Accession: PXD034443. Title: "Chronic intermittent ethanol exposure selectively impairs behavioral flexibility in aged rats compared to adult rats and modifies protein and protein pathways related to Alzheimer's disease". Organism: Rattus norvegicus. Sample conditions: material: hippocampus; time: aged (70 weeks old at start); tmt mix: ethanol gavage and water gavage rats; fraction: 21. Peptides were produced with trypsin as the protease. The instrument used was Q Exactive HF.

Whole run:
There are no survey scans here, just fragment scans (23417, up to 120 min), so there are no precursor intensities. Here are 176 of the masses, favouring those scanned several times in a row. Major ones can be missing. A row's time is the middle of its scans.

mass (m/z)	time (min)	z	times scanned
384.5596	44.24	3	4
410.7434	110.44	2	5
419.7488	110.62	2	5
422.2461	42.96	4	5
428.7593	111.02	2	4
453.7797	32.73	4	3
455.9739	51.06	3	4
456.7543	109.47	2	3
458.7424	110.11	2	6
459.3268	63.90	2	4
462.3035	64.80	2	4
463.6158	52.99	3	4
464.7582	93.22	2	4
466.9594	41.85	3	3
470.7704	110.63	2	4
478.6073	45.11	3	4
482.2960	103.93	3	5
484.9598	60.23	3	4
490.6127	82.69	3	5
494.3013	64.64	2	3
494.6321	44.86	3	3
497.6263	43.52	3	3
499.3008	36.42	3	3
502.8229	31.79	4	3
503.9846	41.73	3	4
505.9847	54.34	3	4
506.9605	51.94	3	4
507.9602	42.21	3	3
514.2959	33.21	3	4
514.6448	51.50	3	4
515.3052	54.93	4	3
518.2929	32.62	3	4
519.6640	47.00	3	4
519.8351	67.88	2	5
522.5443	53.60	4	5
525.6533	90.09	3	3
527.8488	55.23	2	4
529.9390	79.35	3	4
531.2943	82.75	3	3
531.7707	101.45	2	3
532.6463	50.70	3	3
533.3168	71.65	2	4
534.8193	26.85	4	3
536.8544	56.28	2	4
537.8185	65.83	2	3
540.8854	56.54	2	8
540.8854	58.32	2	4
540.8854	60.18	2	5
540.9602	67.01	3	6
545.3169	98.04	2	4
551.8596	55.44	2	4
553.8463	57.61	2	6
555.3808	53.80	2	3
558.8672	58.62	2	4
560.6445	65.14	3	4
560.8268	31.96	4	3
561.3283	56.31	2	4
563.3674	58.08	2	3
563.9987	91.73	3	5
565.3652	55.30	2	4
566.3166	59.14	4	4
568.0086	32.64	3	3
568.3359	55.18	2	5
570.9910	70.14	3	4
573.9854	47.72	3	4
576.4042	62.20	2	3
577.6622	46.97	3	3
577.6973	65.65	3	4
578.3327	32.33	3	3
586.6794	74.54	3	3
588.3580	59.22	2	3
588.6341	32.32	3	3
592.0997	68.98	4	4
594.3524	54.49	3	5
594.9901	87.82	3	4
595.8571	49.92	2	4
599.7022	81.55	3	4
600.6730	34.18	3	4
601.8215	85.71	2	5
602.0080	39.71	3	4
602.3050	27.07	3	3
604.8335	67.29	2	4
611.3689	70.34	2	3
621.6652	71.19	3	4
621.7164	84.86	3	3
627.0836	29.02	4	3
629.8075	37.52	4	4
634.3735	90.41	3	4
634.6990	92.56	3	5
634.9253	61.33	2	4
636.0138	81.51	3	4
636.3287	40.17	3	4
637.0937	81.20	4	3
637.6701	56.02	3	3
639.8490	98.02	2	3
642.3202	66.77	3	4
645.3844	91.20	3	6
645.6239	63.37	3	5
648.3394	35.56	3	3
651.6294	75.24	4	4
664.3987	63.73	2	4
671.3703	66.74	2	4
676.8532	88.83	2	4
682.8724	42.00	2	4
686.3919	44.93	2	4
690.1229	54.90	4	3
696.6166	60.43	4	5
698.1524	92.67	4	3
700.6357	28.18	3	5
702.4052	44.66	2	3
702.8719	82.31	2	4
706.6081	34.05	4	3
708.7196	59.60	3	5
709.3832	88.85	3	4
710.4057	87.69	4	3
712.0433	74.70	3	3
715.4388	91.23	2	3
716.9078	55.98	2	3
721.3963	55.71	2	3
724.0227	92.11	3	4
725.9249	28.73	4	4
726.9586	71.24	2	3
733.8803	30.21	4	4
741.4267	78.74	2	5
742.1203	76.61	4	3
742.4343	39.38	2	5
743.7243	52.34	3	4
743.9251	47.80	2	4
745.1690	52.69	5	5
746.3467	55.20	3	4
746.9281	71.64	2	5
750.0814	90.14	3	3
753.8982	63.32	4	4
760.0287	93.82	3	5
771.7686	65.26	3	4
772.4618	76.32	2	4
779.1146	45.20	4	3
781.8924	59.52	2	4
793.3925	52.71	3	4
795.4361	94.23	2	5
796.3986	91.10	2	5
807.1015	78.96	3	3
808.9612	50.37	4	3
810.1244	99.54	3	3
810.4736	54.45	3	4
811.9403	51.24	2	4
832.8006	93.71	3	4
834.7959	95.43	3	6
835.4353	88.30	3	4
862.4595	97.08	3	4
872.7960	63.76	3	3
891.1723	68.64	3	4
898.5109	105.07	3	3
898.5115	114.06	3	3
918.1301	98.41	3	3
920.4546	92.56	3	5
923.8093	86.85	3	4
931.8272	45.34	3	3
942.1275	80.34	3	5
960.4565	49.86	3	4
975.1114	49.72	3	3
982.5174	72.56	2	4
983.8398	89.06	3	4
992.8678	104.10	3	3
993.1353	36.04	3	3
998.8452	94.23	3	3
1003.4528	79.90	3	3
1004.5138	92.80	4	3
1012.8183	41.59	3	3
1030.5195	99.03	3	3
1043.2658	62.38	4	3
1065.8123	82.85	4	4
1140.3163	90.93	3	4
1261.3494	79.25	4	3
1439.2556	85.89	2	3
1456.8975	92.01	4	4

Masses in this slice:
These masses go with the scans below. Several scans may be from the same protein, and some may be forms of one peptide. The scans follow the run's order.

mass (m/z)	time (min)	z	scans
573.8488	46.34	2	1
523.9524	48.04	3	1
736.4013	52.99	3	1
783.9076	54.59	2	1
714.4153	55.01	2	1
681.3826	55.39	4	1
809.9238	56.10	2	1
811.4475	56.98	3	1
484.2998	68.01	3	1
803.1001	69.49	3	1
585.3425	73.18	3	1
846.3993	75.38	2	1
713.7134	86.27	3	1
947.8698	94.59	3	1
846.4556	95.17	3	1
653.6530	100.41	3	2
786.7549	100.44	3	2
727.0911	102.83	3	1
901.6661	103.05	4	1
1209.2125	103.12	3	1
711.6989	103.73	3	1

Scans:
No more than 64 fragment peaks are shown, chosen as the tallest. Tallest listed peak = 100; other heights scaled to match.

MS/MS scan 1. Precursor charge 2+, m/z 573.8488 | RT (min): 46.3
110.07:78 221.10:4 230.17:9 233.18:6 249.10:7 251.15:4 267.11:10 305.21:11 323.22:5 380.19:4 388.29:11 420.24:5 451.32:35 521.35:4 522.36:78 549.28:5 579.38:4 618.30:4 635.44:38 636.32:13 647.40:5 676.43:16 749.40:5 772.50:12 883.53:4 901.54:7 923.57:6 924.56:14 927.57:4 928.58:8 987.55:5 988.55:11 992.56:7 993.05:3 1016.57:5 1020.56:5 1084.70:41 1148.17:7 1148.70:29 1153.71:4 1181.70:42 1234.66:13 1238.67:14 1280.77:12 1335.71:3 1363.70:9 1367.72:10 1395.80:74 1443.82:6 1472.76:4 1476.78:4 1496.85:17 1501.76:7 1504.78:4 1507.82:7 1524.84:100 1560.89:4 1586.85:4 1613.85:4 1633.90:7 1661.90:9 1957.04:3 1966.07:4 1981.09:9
Leading candidate: unidentified

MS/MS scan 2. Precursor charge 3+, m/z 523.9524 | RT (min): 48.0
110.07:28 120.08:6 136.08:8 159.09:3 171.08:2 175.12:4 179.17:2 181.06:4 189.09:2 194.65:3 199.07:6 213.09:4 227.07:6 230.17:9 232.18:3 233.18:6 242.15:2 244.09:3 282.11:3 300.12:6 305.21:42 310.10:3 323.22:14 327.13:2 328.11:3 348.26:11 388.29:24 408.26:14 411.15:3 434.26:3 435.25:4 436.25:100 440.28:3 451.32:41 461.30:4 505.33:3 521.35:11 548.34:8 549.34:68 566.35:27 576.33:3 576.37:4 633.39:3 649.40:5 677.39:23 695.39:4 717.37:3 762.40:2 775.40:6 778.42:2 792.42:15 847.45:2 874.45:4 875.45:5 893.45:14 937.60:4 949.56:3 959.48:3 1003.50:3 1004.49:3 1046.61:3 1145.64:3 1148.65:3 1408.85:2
Leading candidate: [TMTpro]-MLQDT[Dehydrated]EDK[TMTpro]
How sure: 85%
Peaks accounted for: internal DT[Dehydrated]-CO = 171.08; internal DT[Dehydrated]-H2O = 181.06; internal DT[Dehydrated] = 199.07; internal T[Dehydrated]E = 213.09; internal LQ = 242.15; internal QD = 244.09; whole tag = 305.21; internal DT[Dehydrated]E-H2O = 310.10; internal QDT[Dehydrated] = 327.13; internal DT[Dehydrated]E = 328.11; a1 = 408.26; b1 = 436.25; y1 = 451.32; a2 = 521.35; y2-H2O = 548.34; b2 = 549.34; y2 = 566.35; a3 = 649.40; b3 = 677.39; y3 = 695.39; b4-NH3 = 775.40; y4 = 778.42; b4 = 792.42; y5 = 893.45; y6-H2O = 1003.50

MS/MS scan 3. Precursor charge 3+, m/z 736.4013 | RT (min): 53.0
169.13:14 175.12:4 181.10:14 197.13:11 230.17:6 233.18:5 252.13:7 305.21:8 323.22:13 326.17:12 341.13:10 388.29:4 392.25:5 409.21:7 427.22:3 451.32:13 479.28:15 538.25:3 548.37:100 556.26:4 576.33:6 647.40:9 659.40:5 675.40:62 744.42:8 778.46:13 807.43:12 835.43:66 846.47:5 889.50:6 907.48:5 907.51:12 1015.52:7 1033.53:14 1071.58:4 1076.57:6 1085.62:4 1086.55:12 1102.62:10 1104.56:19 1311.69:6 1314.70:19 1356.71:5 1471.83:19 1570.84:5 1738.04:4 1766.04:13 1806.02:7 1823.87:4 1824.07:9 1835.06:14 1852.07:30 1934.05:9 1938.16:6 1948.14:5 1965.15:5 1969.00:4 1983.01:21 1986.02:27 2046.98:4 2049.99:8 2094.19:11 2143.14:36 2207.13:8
Leading candidate: [TMTpro]-SSPVC[Carbamidomethyl]PTAPVETEPK[TMTpro]
How sure: 99%
Peaks accounted for: internal PV-CO = 169.13; internal PV = 197.13; whole tag = 305.21; internal PVE = 326.17; b1 = 392.25; internal PVET = 427.22; y1 = 451.32; b2 = 479.28; y2 = 548.37; internal PVETE = 556.26; b3 = 576.33; a4 = 647.40; y3-H2O = 659.40; b4 = 675.40; y4 = 778.46; y12-H2O 2+ = 807.43; b5 = 835.43; y5-H2O = 889.50; y5 = 907.51; b7-H2O = 1015.52; b7 = 1033.53; a8 = 1076.57; y7-H2O = 1085.62; b8-H2O = 1086.55; b8 = 1104.56

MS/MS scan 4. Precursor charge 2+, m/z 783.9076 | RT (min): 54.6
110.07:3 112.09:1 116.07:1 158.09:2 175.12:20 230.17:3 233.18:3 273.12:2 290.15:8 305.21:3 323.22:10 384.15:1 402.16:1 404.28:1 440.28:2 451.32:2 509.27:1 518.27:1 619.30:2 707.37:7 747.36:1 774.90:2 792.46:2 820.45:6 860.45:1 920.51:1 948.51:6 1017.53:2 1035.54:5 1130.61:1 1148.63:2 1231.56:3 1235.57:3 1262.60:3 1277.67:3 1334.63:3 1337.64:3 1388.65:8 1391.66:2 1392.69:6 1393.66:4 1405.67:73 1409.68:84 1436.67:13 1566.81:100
Leading candidate: [TMTpro]-QQ[Ammonia-loss]YLQSIEDR
How sure: 35%
Other candidates: [TMTpro]-Q[Ammonia-loss]QYLQSIEDR (confidence 35%)
The peaks do not settle the modification site.
Peaks accounted for under the best match: R-NH3 immonium = 112.09; y1-NH3 = 158.09; y1 = 175.12; y2-NH3 = 273.12; y2 = 290.15; whole tag = 305.21; y3-NH3 = 402.16; y5 = 619.30; b3 = 707.37; y6 = 747.36; precursor-H2O 2+ = 774.90; a4 = 792.46; b4 = 820.45; y7 = 860.45; a5 = 920.51; b5 = 948.51; b6-H2O = 1017.53; b6 = 1035.54; b7-H2O = 1130.61; b7 = 1148.63; b8 = 1277.67; b9 = 1392.69; precursor = 1566.81

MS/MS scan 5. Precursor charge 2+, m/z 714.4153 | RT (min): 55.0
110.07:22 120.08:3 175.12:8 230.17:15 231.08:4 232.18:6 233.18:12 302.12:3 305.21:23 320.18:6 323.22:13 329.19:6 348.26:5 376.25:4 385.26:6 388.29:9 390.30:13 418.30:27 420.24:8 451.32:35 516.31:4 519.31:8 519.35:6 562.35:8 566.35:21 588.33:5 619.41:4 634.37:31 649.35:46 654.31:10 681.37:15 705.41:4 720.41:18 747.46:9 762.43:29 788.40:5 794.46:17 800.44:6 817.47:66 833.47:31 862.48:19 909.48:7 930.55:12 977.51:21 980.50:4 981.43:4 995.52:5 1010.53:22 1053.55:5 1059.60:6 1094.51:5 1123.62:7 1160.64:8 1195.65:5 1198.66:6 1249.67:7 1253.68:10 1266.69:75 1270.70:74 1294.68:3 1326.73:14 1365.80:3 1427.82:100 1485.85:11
Leading candidate: [TMTpro]-ITDIDDK[TMTpro]
How sure: 99%
Peaks accounted for: whole tag = 305.21; a1 = 390.30; b1 = 418.30; y1 = 451.32; b2 = 519.35; y2 = 566.35; b3 = 634.37; y3 = 681.37; precursor-H2O 2+ = 705.41; b4 = 747.46; y4 = 794.46; b5 = 862.48; y5 = 909.48; b6 = 977.51; y6 = 1010.53; precursor = 1427.82

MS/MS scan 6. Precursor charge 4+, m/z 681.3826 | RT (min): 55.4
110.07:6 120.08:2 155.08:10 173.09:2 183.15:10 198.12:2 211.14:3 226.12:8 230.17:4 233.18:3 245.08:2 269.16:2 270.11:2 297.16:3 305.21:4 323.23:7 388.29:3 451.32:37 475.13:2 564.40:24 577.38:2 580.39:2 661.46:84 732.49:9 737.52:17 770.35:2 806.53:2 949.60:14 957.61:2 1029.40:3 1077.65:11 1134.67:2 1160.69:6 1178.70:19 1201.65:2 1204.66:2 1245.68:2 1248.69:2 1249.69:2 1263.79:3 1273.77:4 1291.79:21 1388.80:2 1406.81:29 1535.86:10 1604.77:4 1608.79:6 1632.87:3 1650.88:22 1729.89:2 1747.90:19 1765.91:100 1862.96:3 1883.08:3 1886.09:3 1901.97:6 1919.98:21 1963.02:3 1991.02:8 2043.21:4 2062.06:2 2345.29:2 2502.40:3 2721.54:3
Leading candidate: [TMTpro]-K[TMTpro]PDQTLDEDDPGAAPLK[TMTpro]
How sure: 99%
Peaks accounted for: internal PG = 155.08; internal PL-CO = 183.15; internal PL = 211.14; internal PGA = 226.12; internal DE = 245.08; internal DPG = 270.11; internal PGAA = 297.16; whole tag = 305.21; y1 = 451.32; internal DEDD = 475.13; y2 = 564.40; y3 = 661.46; y4 = 732.49; b1 = 737.52; b3 = 949.60; y7 = 957.61; b4 = 1077.65; b5-H2O = 1160.69; b5 = 1178.70; a6 = 1263.79; b6-H2O = 1273.77; b6 = 1291.79; b7-H2O = 1388.80; b7 = 1406.81; b8 = 1535.86; b9-H2O = 1632.87; b9 = 1650.88; b10-H2O = 1747.90; b10 = 1765.91; b11 = 1862.96; b12-H2O = 1901.97; b12 = 1919.98; a13 = 1963.02; b13 = 1991.02; b14 = 2062.06

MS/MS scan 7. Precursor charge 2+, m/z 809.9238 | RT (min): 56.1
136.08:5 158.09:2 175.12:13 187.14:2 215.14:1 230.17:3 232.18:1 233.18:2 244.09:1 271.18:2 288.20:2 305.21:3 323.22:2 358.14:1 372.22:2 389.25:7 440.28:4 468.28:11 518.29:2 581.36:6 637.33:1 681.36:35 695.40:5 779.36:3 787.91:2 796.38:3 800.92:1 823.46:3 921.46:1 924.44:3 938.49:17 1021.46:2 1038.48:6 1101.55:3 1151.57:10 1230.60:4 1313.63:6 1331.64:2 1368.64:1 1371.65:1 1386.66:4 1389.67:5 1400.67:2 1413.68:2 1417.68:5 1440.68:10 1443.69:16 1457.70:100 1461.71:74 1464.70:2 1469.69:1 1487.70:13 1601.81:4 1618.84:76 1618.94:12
Leading candidate: [TMTpro]-YLNQDYETLR
How sure: 99%
Peaks accounted for: Y immonium = 136.08; y1-NH3 = 158.09; y1 = 175.12; y2-NH3 = 271.18; y2 = 288.20; whole tag = 305.21; internal NQD = 358.14; y3-NH3 = 372.22; y3 = 389.25; a1 = 440.28; b1 = 468.28; y4 = 518.29; b2 = 581.36; y5 = 681.36; b3 = 695.40; y6-NH3 = 779.36; y6 = 796.38; precursor-H2O 2+ = 800.92; b4 = 823.46; b5-NH3 = 921.46; y7 = 924.44; b5 = 938.49; y8-NH3 = 1021.46; y8 = 1038.48; b6 = 1101.55; y9 = 1151.57; b7 = 1230.60; b8-H2O = 1313.63; b8 = 1331.64; precursor = 1618.84

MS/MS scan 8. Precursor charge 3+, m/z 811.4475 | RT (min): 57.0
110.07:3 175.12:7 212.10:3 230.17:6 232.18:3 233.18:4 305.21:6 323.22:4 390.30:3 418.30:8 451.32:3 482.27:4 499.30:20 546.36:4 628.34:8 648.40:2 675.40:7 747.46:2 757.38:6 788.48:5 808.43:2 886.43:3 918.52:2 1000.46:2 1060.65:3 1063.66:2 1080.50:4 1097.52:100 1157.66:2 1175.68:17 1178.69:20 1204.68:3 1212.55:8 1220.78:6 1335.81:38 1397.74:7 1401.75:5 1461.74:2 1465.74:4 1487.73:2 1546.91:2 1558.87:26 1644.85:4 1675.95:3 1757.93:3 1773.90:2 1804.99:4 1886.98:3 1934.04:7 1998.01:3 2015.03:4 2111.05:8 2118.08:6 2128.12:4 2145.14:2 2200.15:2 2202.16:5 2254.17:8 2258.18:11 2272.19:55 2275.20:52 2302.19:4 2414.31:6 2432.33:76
Leading candidate: [TMTpro]-LQELK[TMTpro]DPNEEEPNIR
How sure: 99%
Peaks accounted for: y1 = 175.12; internal PN = 212.10; whole tag = 305.21; a1 = 390.30; b1 = 418.30; y4-NH3 = 482.27; y4 = 499.30; b2 = 546.36; y5 = 628.34; b3 = 675.40; y6 = 757.38; b4 = 788.48; y7 = 886.43; y8 = 1000.46; y9-NH3 = 1080.50; y9 = 1097.52; y10 = 1212.55; b5 = 1220.78; b6 = 1335.81; b8 = 1546.91; y11 = 1644.85; b9 = 1675.95; y12 = 1757.93; b10 = 1804.99; y13 = 1886.98; b11 = 1934.04; y14-NH3 = 1998.01; y14 = 2015.03; b13-NH3 = 2128.12; b13 = 2145.14; precursor = 2432.33

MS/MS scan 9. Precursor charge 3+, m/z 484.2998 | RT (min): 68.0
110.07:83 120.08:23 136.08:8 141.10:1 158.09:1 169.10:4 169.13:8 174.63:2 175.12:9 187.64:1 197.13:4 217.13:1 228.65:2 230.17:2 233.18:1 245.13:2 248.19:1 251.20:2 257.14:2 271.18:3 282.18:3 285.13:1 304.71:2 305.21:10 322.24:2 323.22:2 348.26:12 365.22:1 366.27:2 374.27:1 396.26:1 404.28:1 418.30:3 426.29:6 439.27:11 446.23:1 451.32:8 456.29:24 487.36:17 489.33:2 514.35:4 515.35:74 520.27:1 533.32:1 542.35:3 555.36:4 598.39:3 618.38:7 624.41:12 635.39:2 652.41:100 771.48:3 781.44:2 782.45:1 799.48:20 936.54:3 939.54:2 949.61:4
Leading candidate: [TMTpro]-PLHFPVPAIR
How sure: 99%
Peaks accounted for: H immonium = 110.07; F immonium = 120.08; internal PA-CO = 141.10; y1-NH3 = 158.09; internal PA = 169.10; internal PV-CO = 169.13; y1 = 175.12; internal PV = 197.13; internal FP-CO = 217.13; y4 2+ = 228.65; internal FP = 245.13; internal HF-CO = 257.14; y2-NH3 = 271.18; internal PAI = 282.18; internal HF = 285.13; whole tag = 305.21; internal PVPA = 365.22; a1 = 374.27; y4-NH3 = 439.27; y4 = 456.29; a2 = 487.36; b2 = 515.35; y5 = 555.36; a3 = 624.41; y6-NH3 = 635.39; b3 = 652.41; a4 = 771.48; y7-NH3 = 782.45; b4 = 799.48; y8 = 936.54

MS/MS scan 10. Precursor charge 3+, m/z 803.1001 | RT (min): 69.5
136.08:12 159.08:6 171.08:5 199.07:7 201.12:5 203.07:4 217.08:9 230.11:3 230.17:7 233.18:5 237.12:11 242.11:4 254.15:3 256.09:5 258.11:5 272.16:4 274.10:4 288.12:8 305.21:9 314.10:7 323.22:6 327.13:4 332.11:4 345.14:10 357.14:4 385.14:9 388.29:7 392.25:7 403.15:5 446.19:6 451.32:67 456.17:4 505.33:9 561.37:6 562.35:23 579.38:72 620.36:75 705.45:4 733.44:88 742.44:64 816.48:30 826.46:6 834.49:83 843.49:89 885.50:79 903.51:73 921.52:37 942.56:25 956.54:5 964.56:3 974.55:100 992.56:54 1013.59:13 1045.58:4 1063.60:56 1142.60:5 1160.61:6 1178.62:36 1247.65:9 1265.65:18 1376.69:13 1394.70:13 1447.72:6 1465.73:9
Leading candidate: [TMTpro]-SIDITSAADSEAVTYQK[TMTpro]
How sure: 99%
Peaks accounted for: Y immonium = 136.08; internal SA = 159.08; internal SE-H2O = 199.07; internal VT = 201.12; internal DS = 203.07; internal SE = 217.08; internal SAA = 230.11; internal AVT-H2O = 254.15; internal ADS-H2O = 256.09; internal AAD = 258.11; internal AVT = 272.16; internal ADS = 274.10; internal SEA = 288.12; whole tag = 305.21; internal DSE-H2O = 314.10; internal DSE = 332.11; internal SAAD = 345.14; b1 = 392.25; internal ADSE = 403.15; y1 = 451.32; b2 = 505.33; y2-H2O = 561.37; y2-NH3 = 562.35; y2 = 579.38; b3 = 620.36; a4 = 705.45; b4 = 733.44; y3 = 742.44; b5-H2O = 816.48; y4-NH3 = 826.46; b5 = 834.49; y4 = 843.49; b6-H2O = 903.51; b6 = 921.52; y5 = 942.56; a7 = 964.56; b7-H2O = 974.55; b7 = 992.56; y6 = 1013.59; b8-H2O = 1045.58; b8 = 1063.60; b9-H2O = 1160.61; b9 = 1178.62; b10-H2O = 1247.65; b10 = 1265.65; b11-H2O = 1376.69; b11 = 1394.70; b12-H2O = 1447.72; b12 = 1465.73

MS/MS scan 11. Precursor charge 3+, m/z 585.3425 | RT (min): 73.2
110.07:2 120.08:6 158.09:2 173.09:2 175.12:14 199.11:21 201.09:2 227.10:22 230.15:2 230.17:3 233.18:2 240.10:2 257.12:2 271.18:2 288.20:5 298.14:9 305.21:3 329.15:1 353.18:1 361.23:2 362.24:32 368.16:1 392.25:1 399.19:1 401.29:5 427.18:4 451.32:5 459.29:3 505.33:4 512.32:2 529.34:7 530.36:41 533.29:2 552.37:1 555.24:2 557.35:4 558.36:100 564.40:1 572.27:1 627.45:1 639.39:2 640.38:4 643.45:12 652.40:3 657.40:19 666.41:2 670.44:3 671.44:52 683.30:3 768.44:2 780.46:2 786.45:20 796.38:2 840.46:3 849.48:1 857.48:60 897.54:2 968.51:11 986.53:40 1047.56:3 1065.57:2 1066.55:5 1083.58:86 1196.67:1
Leading candidate: [TMTpro]-GPVLPEAEQQLLR
How sure: 99%
Peaks accounted for: y1-NH3 = 158.09; internal EA-CO = 173.09; y1 = 175.12; internal PE-CO = 199.11; internal EA = 201.09; internal PE = 227.10; internal QQ = 257.12; y2-NH3 = 271.18; y2 = 288.20; internal PEA = 298.14; whole tag = 305.21; internal AEQ = 329.15; b1 = 362.24; y3 = 401.29; internal PEAE = 427.18; b2 = 459.29; y4-NH3 = 512.32; y4 = 529.34; a3 = 530.36; y9-H2O 2+ = 533.29; internal PEAEQ = 555.24; b3 = 558.36; y5-NH3 = 640.38; a4 = 643.45; y5 = 657.40; b4 = 671.44; internal PEAEQQ = 683.30; y6-H2O = 768.44; y6 = 786.45; y7-NH3 = 840.46; y7 = 857.48; b6 = 897.54; y8-H2O = 968.51; y8 = 986.53; y9-H2O = 1065.57; y9-NH3 = 1066.55; y9 = 1083.58; y10 = 1196.67

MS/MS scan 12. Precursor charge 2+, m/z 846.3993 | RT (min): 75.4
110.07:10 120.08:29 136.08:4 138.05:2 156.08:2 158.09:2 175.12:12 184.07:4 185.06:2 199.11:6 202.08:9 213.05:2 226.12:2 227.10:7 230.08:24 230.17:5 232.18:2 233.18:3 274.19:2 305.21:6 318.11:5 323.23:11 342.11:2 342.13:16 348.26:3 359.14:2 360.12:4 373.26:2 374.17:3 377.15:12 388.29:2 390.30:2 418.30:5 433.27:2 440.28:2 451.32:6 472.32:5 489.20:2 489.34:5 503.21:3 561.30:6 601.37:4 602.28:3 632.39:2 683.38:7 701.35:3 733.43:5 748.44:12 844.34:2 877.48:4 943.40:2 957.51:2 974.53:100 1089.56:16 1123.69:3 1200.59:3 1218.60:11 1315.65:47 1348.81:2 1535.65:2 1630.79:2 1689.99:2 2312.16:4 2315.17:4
Leading candidate: no reliable match

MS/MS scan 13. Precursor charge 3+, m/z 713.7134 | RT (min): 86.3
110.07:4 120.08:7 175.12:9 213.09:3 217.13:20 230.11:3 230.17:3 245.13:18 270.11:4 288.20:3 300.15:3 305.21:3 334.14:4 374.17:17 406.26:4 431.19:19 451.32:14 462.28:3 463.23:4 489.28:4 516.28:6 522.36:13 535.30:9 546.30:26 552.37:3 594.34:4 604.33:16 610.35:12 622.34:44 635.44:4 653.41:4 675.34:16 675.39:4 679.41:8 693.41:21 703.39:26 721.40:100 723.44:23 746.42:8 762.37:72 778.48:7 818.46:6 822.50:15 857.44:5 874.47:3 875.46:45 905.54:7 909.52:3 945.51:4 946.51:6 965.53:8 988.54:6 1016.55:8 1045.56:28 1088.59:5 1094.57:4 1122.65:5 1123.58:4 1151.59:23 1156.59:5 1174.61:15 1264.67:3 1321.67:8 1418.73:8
Leading candidate: [TMTpro]-TESVPFEGLLSEGSNIR
How sure: 99%
Peaks accounted for: F immonium = 120.08; y1 = 175.12; internal PF-CO = 217.13; internal PF = 245.13; y2 = 288.20; whole tag = 305.21; internal FEG = 334.14; internal PFE = 374.17; b1 = 406.26; internal PFEG = 431.19; y4 = 489.28; b2 = 535.30; y5 = 546.30; a3 = 594.34; b3-H2O = 604.33; b3 = 622.34; y6 = 675.34; a4 = 693.41; b4-H2O = 703.39; b4 = 721.40; y7 = 762.37; b5 = 818.46; y8-H2O = 857.44; y8 = 875.46; b6 = 965.53; y9 = 988.54; y10 = 1045.56; b7 = 1094.57; b8 = 1151.59; y11-H2O = 1156.59; y11 = 1174.61; b9 = 1264.67; y12 = 1321.67; y13 = 1418.73

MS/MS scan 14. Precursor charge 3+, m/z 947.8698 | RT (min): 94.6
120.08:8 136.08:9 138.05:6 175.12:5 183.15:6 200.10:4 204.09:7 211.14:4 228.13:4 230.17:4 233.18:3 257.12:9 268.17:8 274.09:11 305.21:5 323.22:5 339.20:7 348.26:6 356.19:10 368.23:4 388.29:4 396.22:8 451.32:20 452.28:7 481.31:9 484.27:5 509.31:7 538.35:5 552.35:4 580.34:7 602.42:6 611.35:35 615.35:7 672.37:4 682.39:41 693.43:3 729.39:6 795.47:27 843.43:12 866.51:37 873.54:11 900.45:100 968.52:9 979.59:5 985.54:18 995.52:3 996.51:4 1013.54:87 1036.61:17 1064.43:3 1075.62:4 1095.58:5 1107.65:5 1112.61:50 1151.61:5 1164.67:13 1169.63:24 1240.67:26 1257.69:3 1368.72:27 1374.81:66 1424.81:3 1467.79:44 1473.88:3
Leading candidate: [TMTpro]-FYGGNGIVGAQVPLGAGIALAC[Carbamidomethyl]K[TMTpro]
How sure: 99%
Peaks accounted for: F immonium = 120.08; Y immonium = 136.08; internal PL-CO = 183.15; internal AQ = 200.10; internal PL = 211.14; internal QV = 228.13; internal GAQ = 257.12; internal PLG = 268.17; whole tag = 305.21; internal PLGA = 339.20; internal VGAQ = 356.19; internal AQVP = 396.22; y1 = 451.32; b1 = 452.28; internal PLGAGI = 509.31; y2 = 611.35; b2 = 615.35; b3 = 672.37; y3 = 682.39; b4 = 729.39; y4 = 795.47; b5 = 843.43; y5 = 866.51; b6 = 900.45; y6 = 979.59; a7 = 985.54; b7-H2O = 995.52; b7-NH3 = 996.51; b7 = 1013.54; y7 = 1036.61; b8-NH3 = 1095.58; y8 = 1107.65; b8 = 1112.61; b9-H2O = 1151.61; y9 = 1164.67; b9 = 1169.63; b10 = 1240.67; b11 = 1368.72; y11 = 1374.81; b12 = 1467.79; y12 = 1473.88

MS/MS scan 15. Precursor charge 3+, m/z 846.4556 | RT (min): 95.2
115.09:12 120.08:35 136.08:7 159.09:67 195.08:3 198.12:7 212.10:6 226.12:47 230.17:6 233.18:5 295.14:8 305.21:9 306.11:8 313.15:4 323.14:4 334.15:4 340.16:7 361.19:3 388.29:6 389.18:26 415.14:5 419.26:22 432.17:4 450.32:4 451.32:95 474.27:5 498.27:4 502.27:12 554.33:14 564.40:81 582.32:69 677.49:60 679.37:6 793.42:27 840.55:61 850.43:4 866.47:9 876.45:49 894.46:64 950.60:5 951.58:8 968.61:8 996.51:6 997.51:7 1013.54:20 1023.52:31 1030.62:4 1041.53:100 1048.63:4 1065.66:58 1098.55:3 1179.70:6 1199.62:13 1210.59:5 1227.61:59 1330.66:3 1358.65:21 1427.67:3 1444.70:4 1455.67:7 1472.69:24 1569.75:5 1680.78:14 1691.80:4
Leading candidate: [TMTpro]-NYPNTFWMNPQYLIK[TMTpro]
How sure: 99%
Peaks accounted for: F immonium = 120.08; Y immonium = 136.08; W immonium = 159.09; internal PQ-CO = 198.12; internal PN = 212.10; internal PQ = 226.12; internal PNT-H2O = 295.14; whole tag = 305.21; internal PNT = 313.15; internal FW = 334.15; internal NPQ = 340.16; internal PQY = 389.18; b1 = 419.26; internal WMN = 432.17; y1 = 451.32; internal PQYL = 502.27; a2 = 554.33; y2 = 564.40; b2 = 582.32; y3 = 677.49; b3 = 679.37; b4 = 793.42; y4 = 840.55; a5 = 866.47; b5-H2O = 876.45; b5 = 894.46; y5-NH3 = 951.58; y5 = 968.61; a6 = 1013.54; b6-H2O = 1023.52; b6 = 1041.53; y6-NH3 = 1048.63; y6 = 1065.66; y7 = 1179.70; a7 = 1199.62; b7-NH3 = 1210.59; b7 = 1227.61; a8 = 1330.66; b8 = 1358.65; a9 = 1444.70; b9-NH3 = 1455.67; b9 = 1472.69; b10 = 1569.75; b11-NH3 = 1680.78

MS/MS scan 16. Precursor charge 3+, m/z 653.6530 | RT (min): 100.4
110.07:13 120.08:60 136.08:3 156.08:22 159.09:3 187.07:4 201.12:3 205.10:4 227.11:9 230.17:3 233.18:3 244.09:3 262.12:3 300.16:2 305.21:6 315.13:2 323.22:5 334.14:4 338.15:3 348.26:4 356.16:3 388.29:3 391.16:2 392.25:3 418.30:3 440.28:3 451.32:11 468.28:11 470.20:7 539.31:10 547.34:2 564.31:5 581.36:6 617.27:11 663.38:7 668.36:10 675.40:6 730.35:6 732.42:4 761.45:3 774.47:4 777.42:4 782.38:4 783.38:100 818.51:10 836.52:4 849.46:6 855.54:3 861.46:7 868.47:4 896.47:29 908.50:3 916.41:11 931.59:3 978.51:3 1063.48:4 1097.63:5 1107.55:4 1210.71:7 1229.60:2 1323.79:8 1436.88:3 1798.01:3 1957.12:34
Leading candidate: [TMTpro]-YAEDIFGELFNEAH
How sure: 99%
Peaks accounted for: H immonium = 110.07; F immonium = 120.08; Y immonium = 136.08; y1 = 156.08; internal GE = 187.07; internal FG = 205.10; y2 = 227.11; internal NE = 244.09; internal FN = 262.12; internal GEL = 300.16; whole tag = 305.21; internal NEA = 315.13; internal FGE = 334.14; y3-H2O = 338.15; y3 = 356.16; internal FNE = 391.16; a1 = 440.28; b1 = 468.28; y4 = 470.20; b2 = 539.31; y5 = 617.27; b3 = 668.36; y6 = 730.35; b4 = 783.38; a5 = 868.47; b5 = 896.47; y8 = 916.41; y9 = 1063.48; b8 = 1229.60

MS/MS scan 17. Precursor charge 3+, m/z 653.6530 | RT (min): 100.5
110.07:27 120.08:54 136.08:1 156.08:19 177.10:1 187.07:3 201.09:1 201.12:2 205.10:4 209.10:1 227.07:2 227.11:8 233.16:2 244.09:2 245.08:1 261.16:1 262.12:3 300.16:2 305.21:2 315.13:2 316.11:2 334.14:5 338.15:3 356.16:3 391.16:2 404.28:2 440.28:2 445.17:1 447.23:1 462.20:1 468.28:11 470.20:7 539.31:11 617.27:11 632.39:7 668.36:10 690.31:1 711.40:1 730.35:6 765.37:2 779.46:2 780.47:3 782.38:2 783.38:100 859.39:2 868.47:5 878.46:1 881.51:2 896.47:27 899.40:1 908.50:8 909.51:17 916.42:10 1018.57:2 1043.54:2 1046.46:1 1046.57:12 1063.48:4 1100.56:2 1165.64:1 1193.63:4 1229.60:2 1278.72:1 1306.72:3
The same precursor as scan 16 and at about the same time. Shared peaks include that scan's y1, y2, y3, y4, y5, y6, y8 and y9.
Leading candidate: [TMTpro]-YAEDIFGELFNEAH
How sure: 99%
Peaks accounted for: H immonium = 110.07; F immonium = 120.08; Y immonium = 136.08; y1 = 156.08; internal FG-CO = 177.10; internal GE = 187.07; internal AE = 201.09; internal FG = 205.10; y2-H2O = 209.10; internal ED-H2O = 227.07; y2 = 227.11; internal IF-CO = 233.16; internal NE = 244.09; internal ED = 245.08; internal IF = 261.16; internal FN = 262.12; internal GEL = 300.16; whole tag = 305.21; internal NEA = 315.13; internal AED = 316.11; internal FGE = 334.14; y3-H2O = 338.15; y3 = 356.16; internal FNE = 391.16; a1 = 440.28; internal IFGE = 447.23; internal FNEA = 462.20; b1 = 468.28; y4 = 470.20; b2 = 539.31; y5 = 617.27; b3 = 668.36; y6 = 730.35; b4-H2O = 765.37; b4 = 783.38; y7 = 859.39; a5 = 868.47; b5-H2O = 878.46; b5 = 896.47; y8-NH3 = 899.40; y8 = 916.42; b6 = 1043.54; y9-NH3 = 1046.46; y9 = 1063.48; b7 = 1100.56; b8 = 1229.60

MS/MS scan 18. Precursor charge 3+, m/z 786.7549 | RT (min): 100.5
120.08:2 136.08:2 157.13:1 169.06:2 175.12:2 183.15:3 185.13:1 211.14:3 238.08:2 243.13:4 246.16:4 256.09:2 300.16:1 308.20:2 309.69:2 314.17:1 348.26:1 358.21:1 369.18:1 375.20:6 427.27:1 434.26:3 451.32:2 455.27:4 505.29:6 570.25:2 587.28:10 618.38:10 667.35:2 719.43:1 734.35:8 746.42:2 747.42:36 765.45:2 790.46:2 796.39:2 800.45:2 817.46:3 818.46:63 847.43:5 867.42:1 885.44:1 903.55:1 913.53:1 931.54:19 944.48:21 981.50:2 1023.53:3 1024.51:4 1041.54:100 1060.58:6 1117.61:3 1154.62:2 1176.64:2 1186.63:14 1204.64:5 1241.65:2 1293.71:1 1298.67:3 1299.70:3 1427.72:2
Leading candidate: [TMTpro]-EALEALEGSLPPLFPDEAR
How sure: 99%
Peaks accounted for: F immonium = 120.08; internal AL-CO = 157.13; y1 = 175.12; internal LP-CO = 183.15; internal AL = 185.13; internal LP = 211.14; internal LE = 243.13; y2 = 246.16; internal LEG = 300.16; internal LPP = 308.20; internal ALE = 314.17; internal PLF = 358.21; y3 = 375.20; b1 = 434.26; internal PPLF = 455.27; b2 = 505.29; y5-NH3 = 570.25; y5 = 587.28; b3 = 618.38; internal PPLFPD = 667.35; a4 = 719.43; y6 = 734.35; b4 = 747.42; a5 = 790.46; b5-H2O = 800.45; b5 = 818.46; y7 = 847.43; a6 = 903.55; b6-H2O = 913.53; b6 = 931.54; y8 = 944.48; y9-H2O = 1023.53; y9-NH3 = 1024.51; y9 = 1041.54; b7 = 1060.58; b8 = 1117.61; y10 = 1154.62; a9 = 1176.64; b9-H2O = 1186.63; b9 = 1204.64; y11 = 1241.65; y12 = 1298.67; b10-H2O = 1299.70; y13 = 1427.72

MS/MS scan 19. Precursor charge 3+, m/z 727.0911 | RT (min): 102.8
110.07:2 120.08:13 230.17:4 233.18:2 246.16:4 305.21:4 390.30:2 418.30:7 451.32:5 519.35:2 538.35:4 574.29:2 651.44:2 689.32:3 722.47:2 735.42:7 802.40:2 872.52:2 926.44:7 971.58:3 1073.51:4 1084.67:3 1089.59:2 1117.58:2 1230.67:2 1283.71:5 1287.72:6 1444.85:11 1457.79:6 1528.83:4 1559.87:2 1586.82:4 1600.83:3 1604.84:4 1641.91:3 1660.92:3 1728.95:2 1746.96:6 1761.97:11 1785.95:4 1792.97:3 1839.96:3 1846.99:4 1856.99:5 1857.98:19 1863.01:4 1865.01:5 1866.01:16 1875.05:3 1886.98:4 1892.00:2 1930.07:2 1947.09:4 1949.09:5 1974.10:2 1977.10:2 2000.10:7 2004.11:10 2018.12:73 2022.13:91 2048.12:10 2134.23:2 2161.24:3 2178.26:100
Leading candidate: no reliable match

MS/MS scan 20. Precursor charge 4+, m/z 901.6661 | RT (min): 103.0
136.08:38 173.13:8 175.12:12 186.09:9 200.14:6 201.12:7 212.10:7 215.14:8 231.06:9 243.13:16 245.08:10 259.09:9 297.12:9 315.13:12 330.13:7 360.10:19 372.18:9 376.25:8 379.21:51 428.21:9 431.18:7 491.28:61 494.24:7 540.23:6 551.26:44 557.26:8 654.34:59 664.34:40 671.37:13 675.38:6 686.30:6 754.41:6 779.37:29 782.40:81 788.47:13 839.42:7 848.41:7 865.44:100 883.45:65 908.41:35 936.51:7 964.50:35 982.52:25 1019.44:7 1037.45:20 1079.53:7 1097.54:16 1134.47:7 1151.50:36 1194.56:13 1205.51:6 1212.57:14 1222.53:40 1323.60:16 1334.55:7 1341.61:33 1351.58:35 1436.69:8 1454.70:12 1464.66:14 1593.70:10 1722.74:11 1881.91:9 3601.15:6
Leading candidate: [TMTpro]-ADYQTVDDEIEANIEEIEANEEDIGDGFR
How sure: 99%
Peaks accounted for: Y immonium = 136.08; internal TV-CO = 173.13; y1 = 175.12; internal AN = 186.09; internal TV = 201.12; internal EI-CO = 215.14; internal DD = 231.06; internal EI = 243.13; internal DE = 245.08; internal EE = 259.09; internal EAN-H2O = 297.12; internal EAN = 315.13; internal VDD = 330.13; internal DDE = 360.10; internal EIE = 372.18; b1 = 376.25; y3 = 379.21; internal IEAN = 428.21; internal TVDD = 431.18; b2 = 491.28; y4 = 494.24; y5 = 551.26; b3 = 654.34; y6 = 664.34; a4 = 754.41; y7 = 779.37; b4 = 782.40; b5-H2O = 865.44; b5 = 883.45; y8 = 908.41; b6-H2O = 964.50; b6 = 982.52; y9-H2O = 1019.44; y9 = 1037.45; b7-H2O = 1079.53; b7 = 1097.54; y10-NH3 = 1134.47; y10 = 1151.50; b8-H2O = 1194.56; y11-NH3 = 1205.51; b8 = 1212.57; y11 = 1222.53; b9-H2O = 1323.60; y12-NH3 = 1334.55; b9 = 1341.61; y12 = 1351.58; b10-H2O = 1436.69; b10 = 1454.70; y13 = 1464.66; y14 = 1593.70; y15 = 1722.74; b14 = 1881.91

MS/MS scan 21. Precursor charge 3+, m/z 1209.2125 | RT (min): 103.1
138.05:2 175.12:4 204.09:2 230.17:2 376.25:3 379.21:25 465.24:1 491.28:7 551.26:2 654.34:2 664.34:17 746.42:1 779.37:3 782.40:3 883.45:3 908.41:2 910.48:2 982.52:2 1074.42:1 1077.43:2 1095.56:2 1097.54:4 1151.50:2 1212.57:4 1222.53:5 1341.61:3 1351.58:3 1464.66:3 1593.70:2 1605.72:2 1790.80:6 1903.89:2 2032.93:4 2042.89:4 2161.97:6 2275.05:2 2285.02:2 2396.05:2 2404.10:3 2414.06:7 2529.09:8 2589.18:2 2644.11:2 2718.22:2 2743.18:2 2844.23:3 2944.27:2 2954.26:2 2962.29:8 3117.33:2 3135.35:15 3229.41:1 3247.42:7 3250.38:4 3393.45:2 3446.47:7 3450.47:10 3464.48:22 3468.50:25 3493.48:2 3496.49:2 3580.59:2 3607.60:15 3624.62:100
Relative to scan 20, the neutral mass is about 21.98 Da heavier. Shared peaks include scan 20's y6, y7, y8, y10, y11, y12, y13 and y14. Moved by the same mass: scan 20's b14 to 1903.89.
Leading candidate: [TMTpro]-ADYQTVDDEIEANIEEIEANEEDIGDGFR, carrying a sodium ion in place of a proton (+21.982 Da) at an undetermined site
How sure: 90%
Peaks accounted for: y1 = 175.12; b1 = 376.25; y3 = 379.21; b2 = 491.28; y5 = 551.26; b3 = 654.34; y6 = 664.34; y7 = 779.37; b4 = 782.40; b5 = 883.45; y8 = 908.41; b6 = 982.52; b7 = 1097.54; y10 = 1151.50; b8 = 1212.57; y11 = 1222.53; b9 = 1341.61; y12 = 1351.58; y13 = 1464.66; y14 = 1593.70; b11 = 1605.72; b13 = 1790.80; b14 = 1903.89; b15 = 2032.93; b16 = 2161.97; b17 = 2275.05; y20 = 2285.02; y21-H2O = 2396.05; b18 = 2404.10; y21 = 2414.06; y22 = 2529.09; b20 = 2589.18; y23 = 2644.11; b21 = 2718.22; y24 = 2743.18; y25 = 2844.23; b23-H2O = 2944.27; y26-H2O = 2954.26; b23 = 2962.29; y27-H2O = 3117.33; y27 = 3135.35; b26-H2O = 3229.41; b26 = 3247.42; y28 = 3250.38

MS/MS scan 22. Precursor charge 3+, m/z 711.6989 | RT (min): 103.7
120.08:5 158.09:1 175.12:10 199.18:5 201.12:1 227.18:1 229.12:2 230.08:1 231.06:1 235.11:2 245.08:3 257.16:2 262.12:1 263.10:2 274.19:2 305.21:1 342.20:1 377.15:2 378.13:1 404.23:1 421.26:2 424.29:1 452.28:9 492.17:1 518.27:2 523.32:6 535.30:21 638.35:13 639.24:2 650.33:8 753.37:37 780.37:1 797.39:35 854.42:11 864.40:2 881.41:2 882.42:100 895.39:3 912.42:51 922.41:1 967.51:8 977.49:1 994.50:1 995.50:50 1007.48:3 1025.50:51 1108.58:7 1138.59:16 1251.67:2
Leading candidate: [TMTpro]-FADDELIIDFDNFVR
How sure: 99%
Peaks accounted for: F immonium = 120.08; y1-NH3 = 158.09; y1 = 175.12; internal LI-CO = 199.18; internal ID-CO = 201.12; internal LI = 227.18; internal ID = 229.12; internal DN = 230.08; internal DD = 231.06; internal DF-CO = 235.11; internal DE = 245.08; y2-NH3 = 257.16; internal NF = 262.12; internal DF = 263.10; y2 = 274.19; whole tag = 305.21; internal IID = 342.20; internal FDN = 377.15; internal DFD = 378.13; y3-NH3 = 404.23; y3 = 421.26; a1 = 424.29; b1 = 452.28; internal DFDN = 492.17; y4-NH3 = 518.27; b2 = 523.32; y4 = 535.30; b3 = 638.35; y5 = 650.33; b4 = 753.37; y6-NH3 = 780.37; y6 = 797.39; a5 = 854.42; b5-H2O = 864.40; b5 = 882.42; y7-NH3 = 895.39; y7 = 912.42; a6 = 967.51; b6-H2O = 977.49; b6 = 995.50; y8 = 1025.50; b7 = 1108.58; y9 = 1138.59; y10 = 1251.67

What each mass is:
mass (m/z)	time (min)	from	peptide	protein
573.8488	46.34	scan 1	unassigned	-
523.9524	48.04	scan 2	[TMTpro]-MLQDT[Dehydrated]EDK[TMTpro]	Wasf1
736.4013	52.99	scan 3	[TMTpro]-SSPVC[Carbamidomethyl]PTAPVETEPK[TMTpro]	Atg2b
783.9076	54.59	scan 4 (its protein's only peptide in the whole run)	[TMTpro]-QQ[Ammonia-loss]YLQSIEDR (only a guess)	Sdhb, if the peptide is right (rests on one peptide)
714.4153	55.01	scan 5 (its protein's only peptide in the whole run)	[TMTpro]-ITDIDDK[TMTpro]	Cars1 (rests on one peptide)
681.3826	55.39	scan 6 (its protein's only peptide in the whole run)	[TMTpro]-K[TMTpro]PDQTLDEDDPGAAPLK[TMTpro]	Bsg (rests on one peptide)
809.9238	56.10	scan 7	[TMTpro]-YLNQDYETLR	Capn2
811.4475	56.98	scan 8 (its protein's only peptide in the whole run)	[TMTpro]-LQELK[TMTpro]DPNEEEPNIR	Def8 (rests on one peptide)
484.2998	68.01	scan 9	[TMTpro]-PLHFPVPAIR	Atg2b
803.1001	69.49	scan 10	[TMTpro]-SIDITSAADSEAVTYQK[TMTpro]	Capn2
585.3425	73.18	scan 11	[TMTpro]-GPVLPEAEQQLLR	Atg2b
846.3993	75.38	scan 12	unassigned	-
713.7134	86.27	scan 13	[TMTpro]-TESVPFEGLLSEGSNIR	Sez6l
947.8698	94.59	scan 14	[TMTpro]-FYGGNGIVGAQVPLGAGIALAC[Carbamidomethyl]K[TMTpro]	Pdha1
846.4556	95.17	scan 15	[TMTpro]-NYPNTFWMNPQYLIK[TMTpro]	Capn2
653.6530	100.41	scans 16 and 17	[TMTpro]-YAEDIFGELFNEAH	Wasf1
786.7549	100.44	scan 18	[TMTpro]-EALEALEGSLPPLFPDEAR	Sez6l
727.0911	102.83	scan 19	unassigned	-
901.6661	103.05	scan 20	[TMTpro]-ADYQTVDDEIEANIEEIEANEEDIGDGFR	Capn2
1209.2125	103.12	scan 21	[TMTpro]-ADYQTVDDEIEANIEEIEANEEDIGDGFR + a sodium ion in place of a proton (+21.982 Da) (site open)	Capn2
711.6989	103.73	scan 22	[TMTpro]-FADDELIIDFDNFVR	Capn2

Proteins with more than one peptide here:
- Scans 2, 16 and 17: 2 peptides of Actin-binding protein WASF1 (Wasf1, Q5BJU7). These scans cover residues 47-60 and 165-172 of its 559 residues.
- Scans 3, 9 and 11: 3 peptides of Autophagy related 2B (Atg2b, F1MAF8). These scans cover residues 239-253, 1397-1409 and 1537-1546 of its 2076 residues.
- Scans 7, 10, 15, 20, 21 and 22: 5 peptides of Calpain-2 catalytic subunit (Capn2, Q07009). These scans cover residues 27-36, 241-257, 376-390, 507-535 and 650-664 of its 700 residues.
- Scans 13 and 18: 2 peptides of Seizure 6-like protein (Sez6l, D4AD89). These scans cover residues 73-91 and 465-481 of its 964 residues.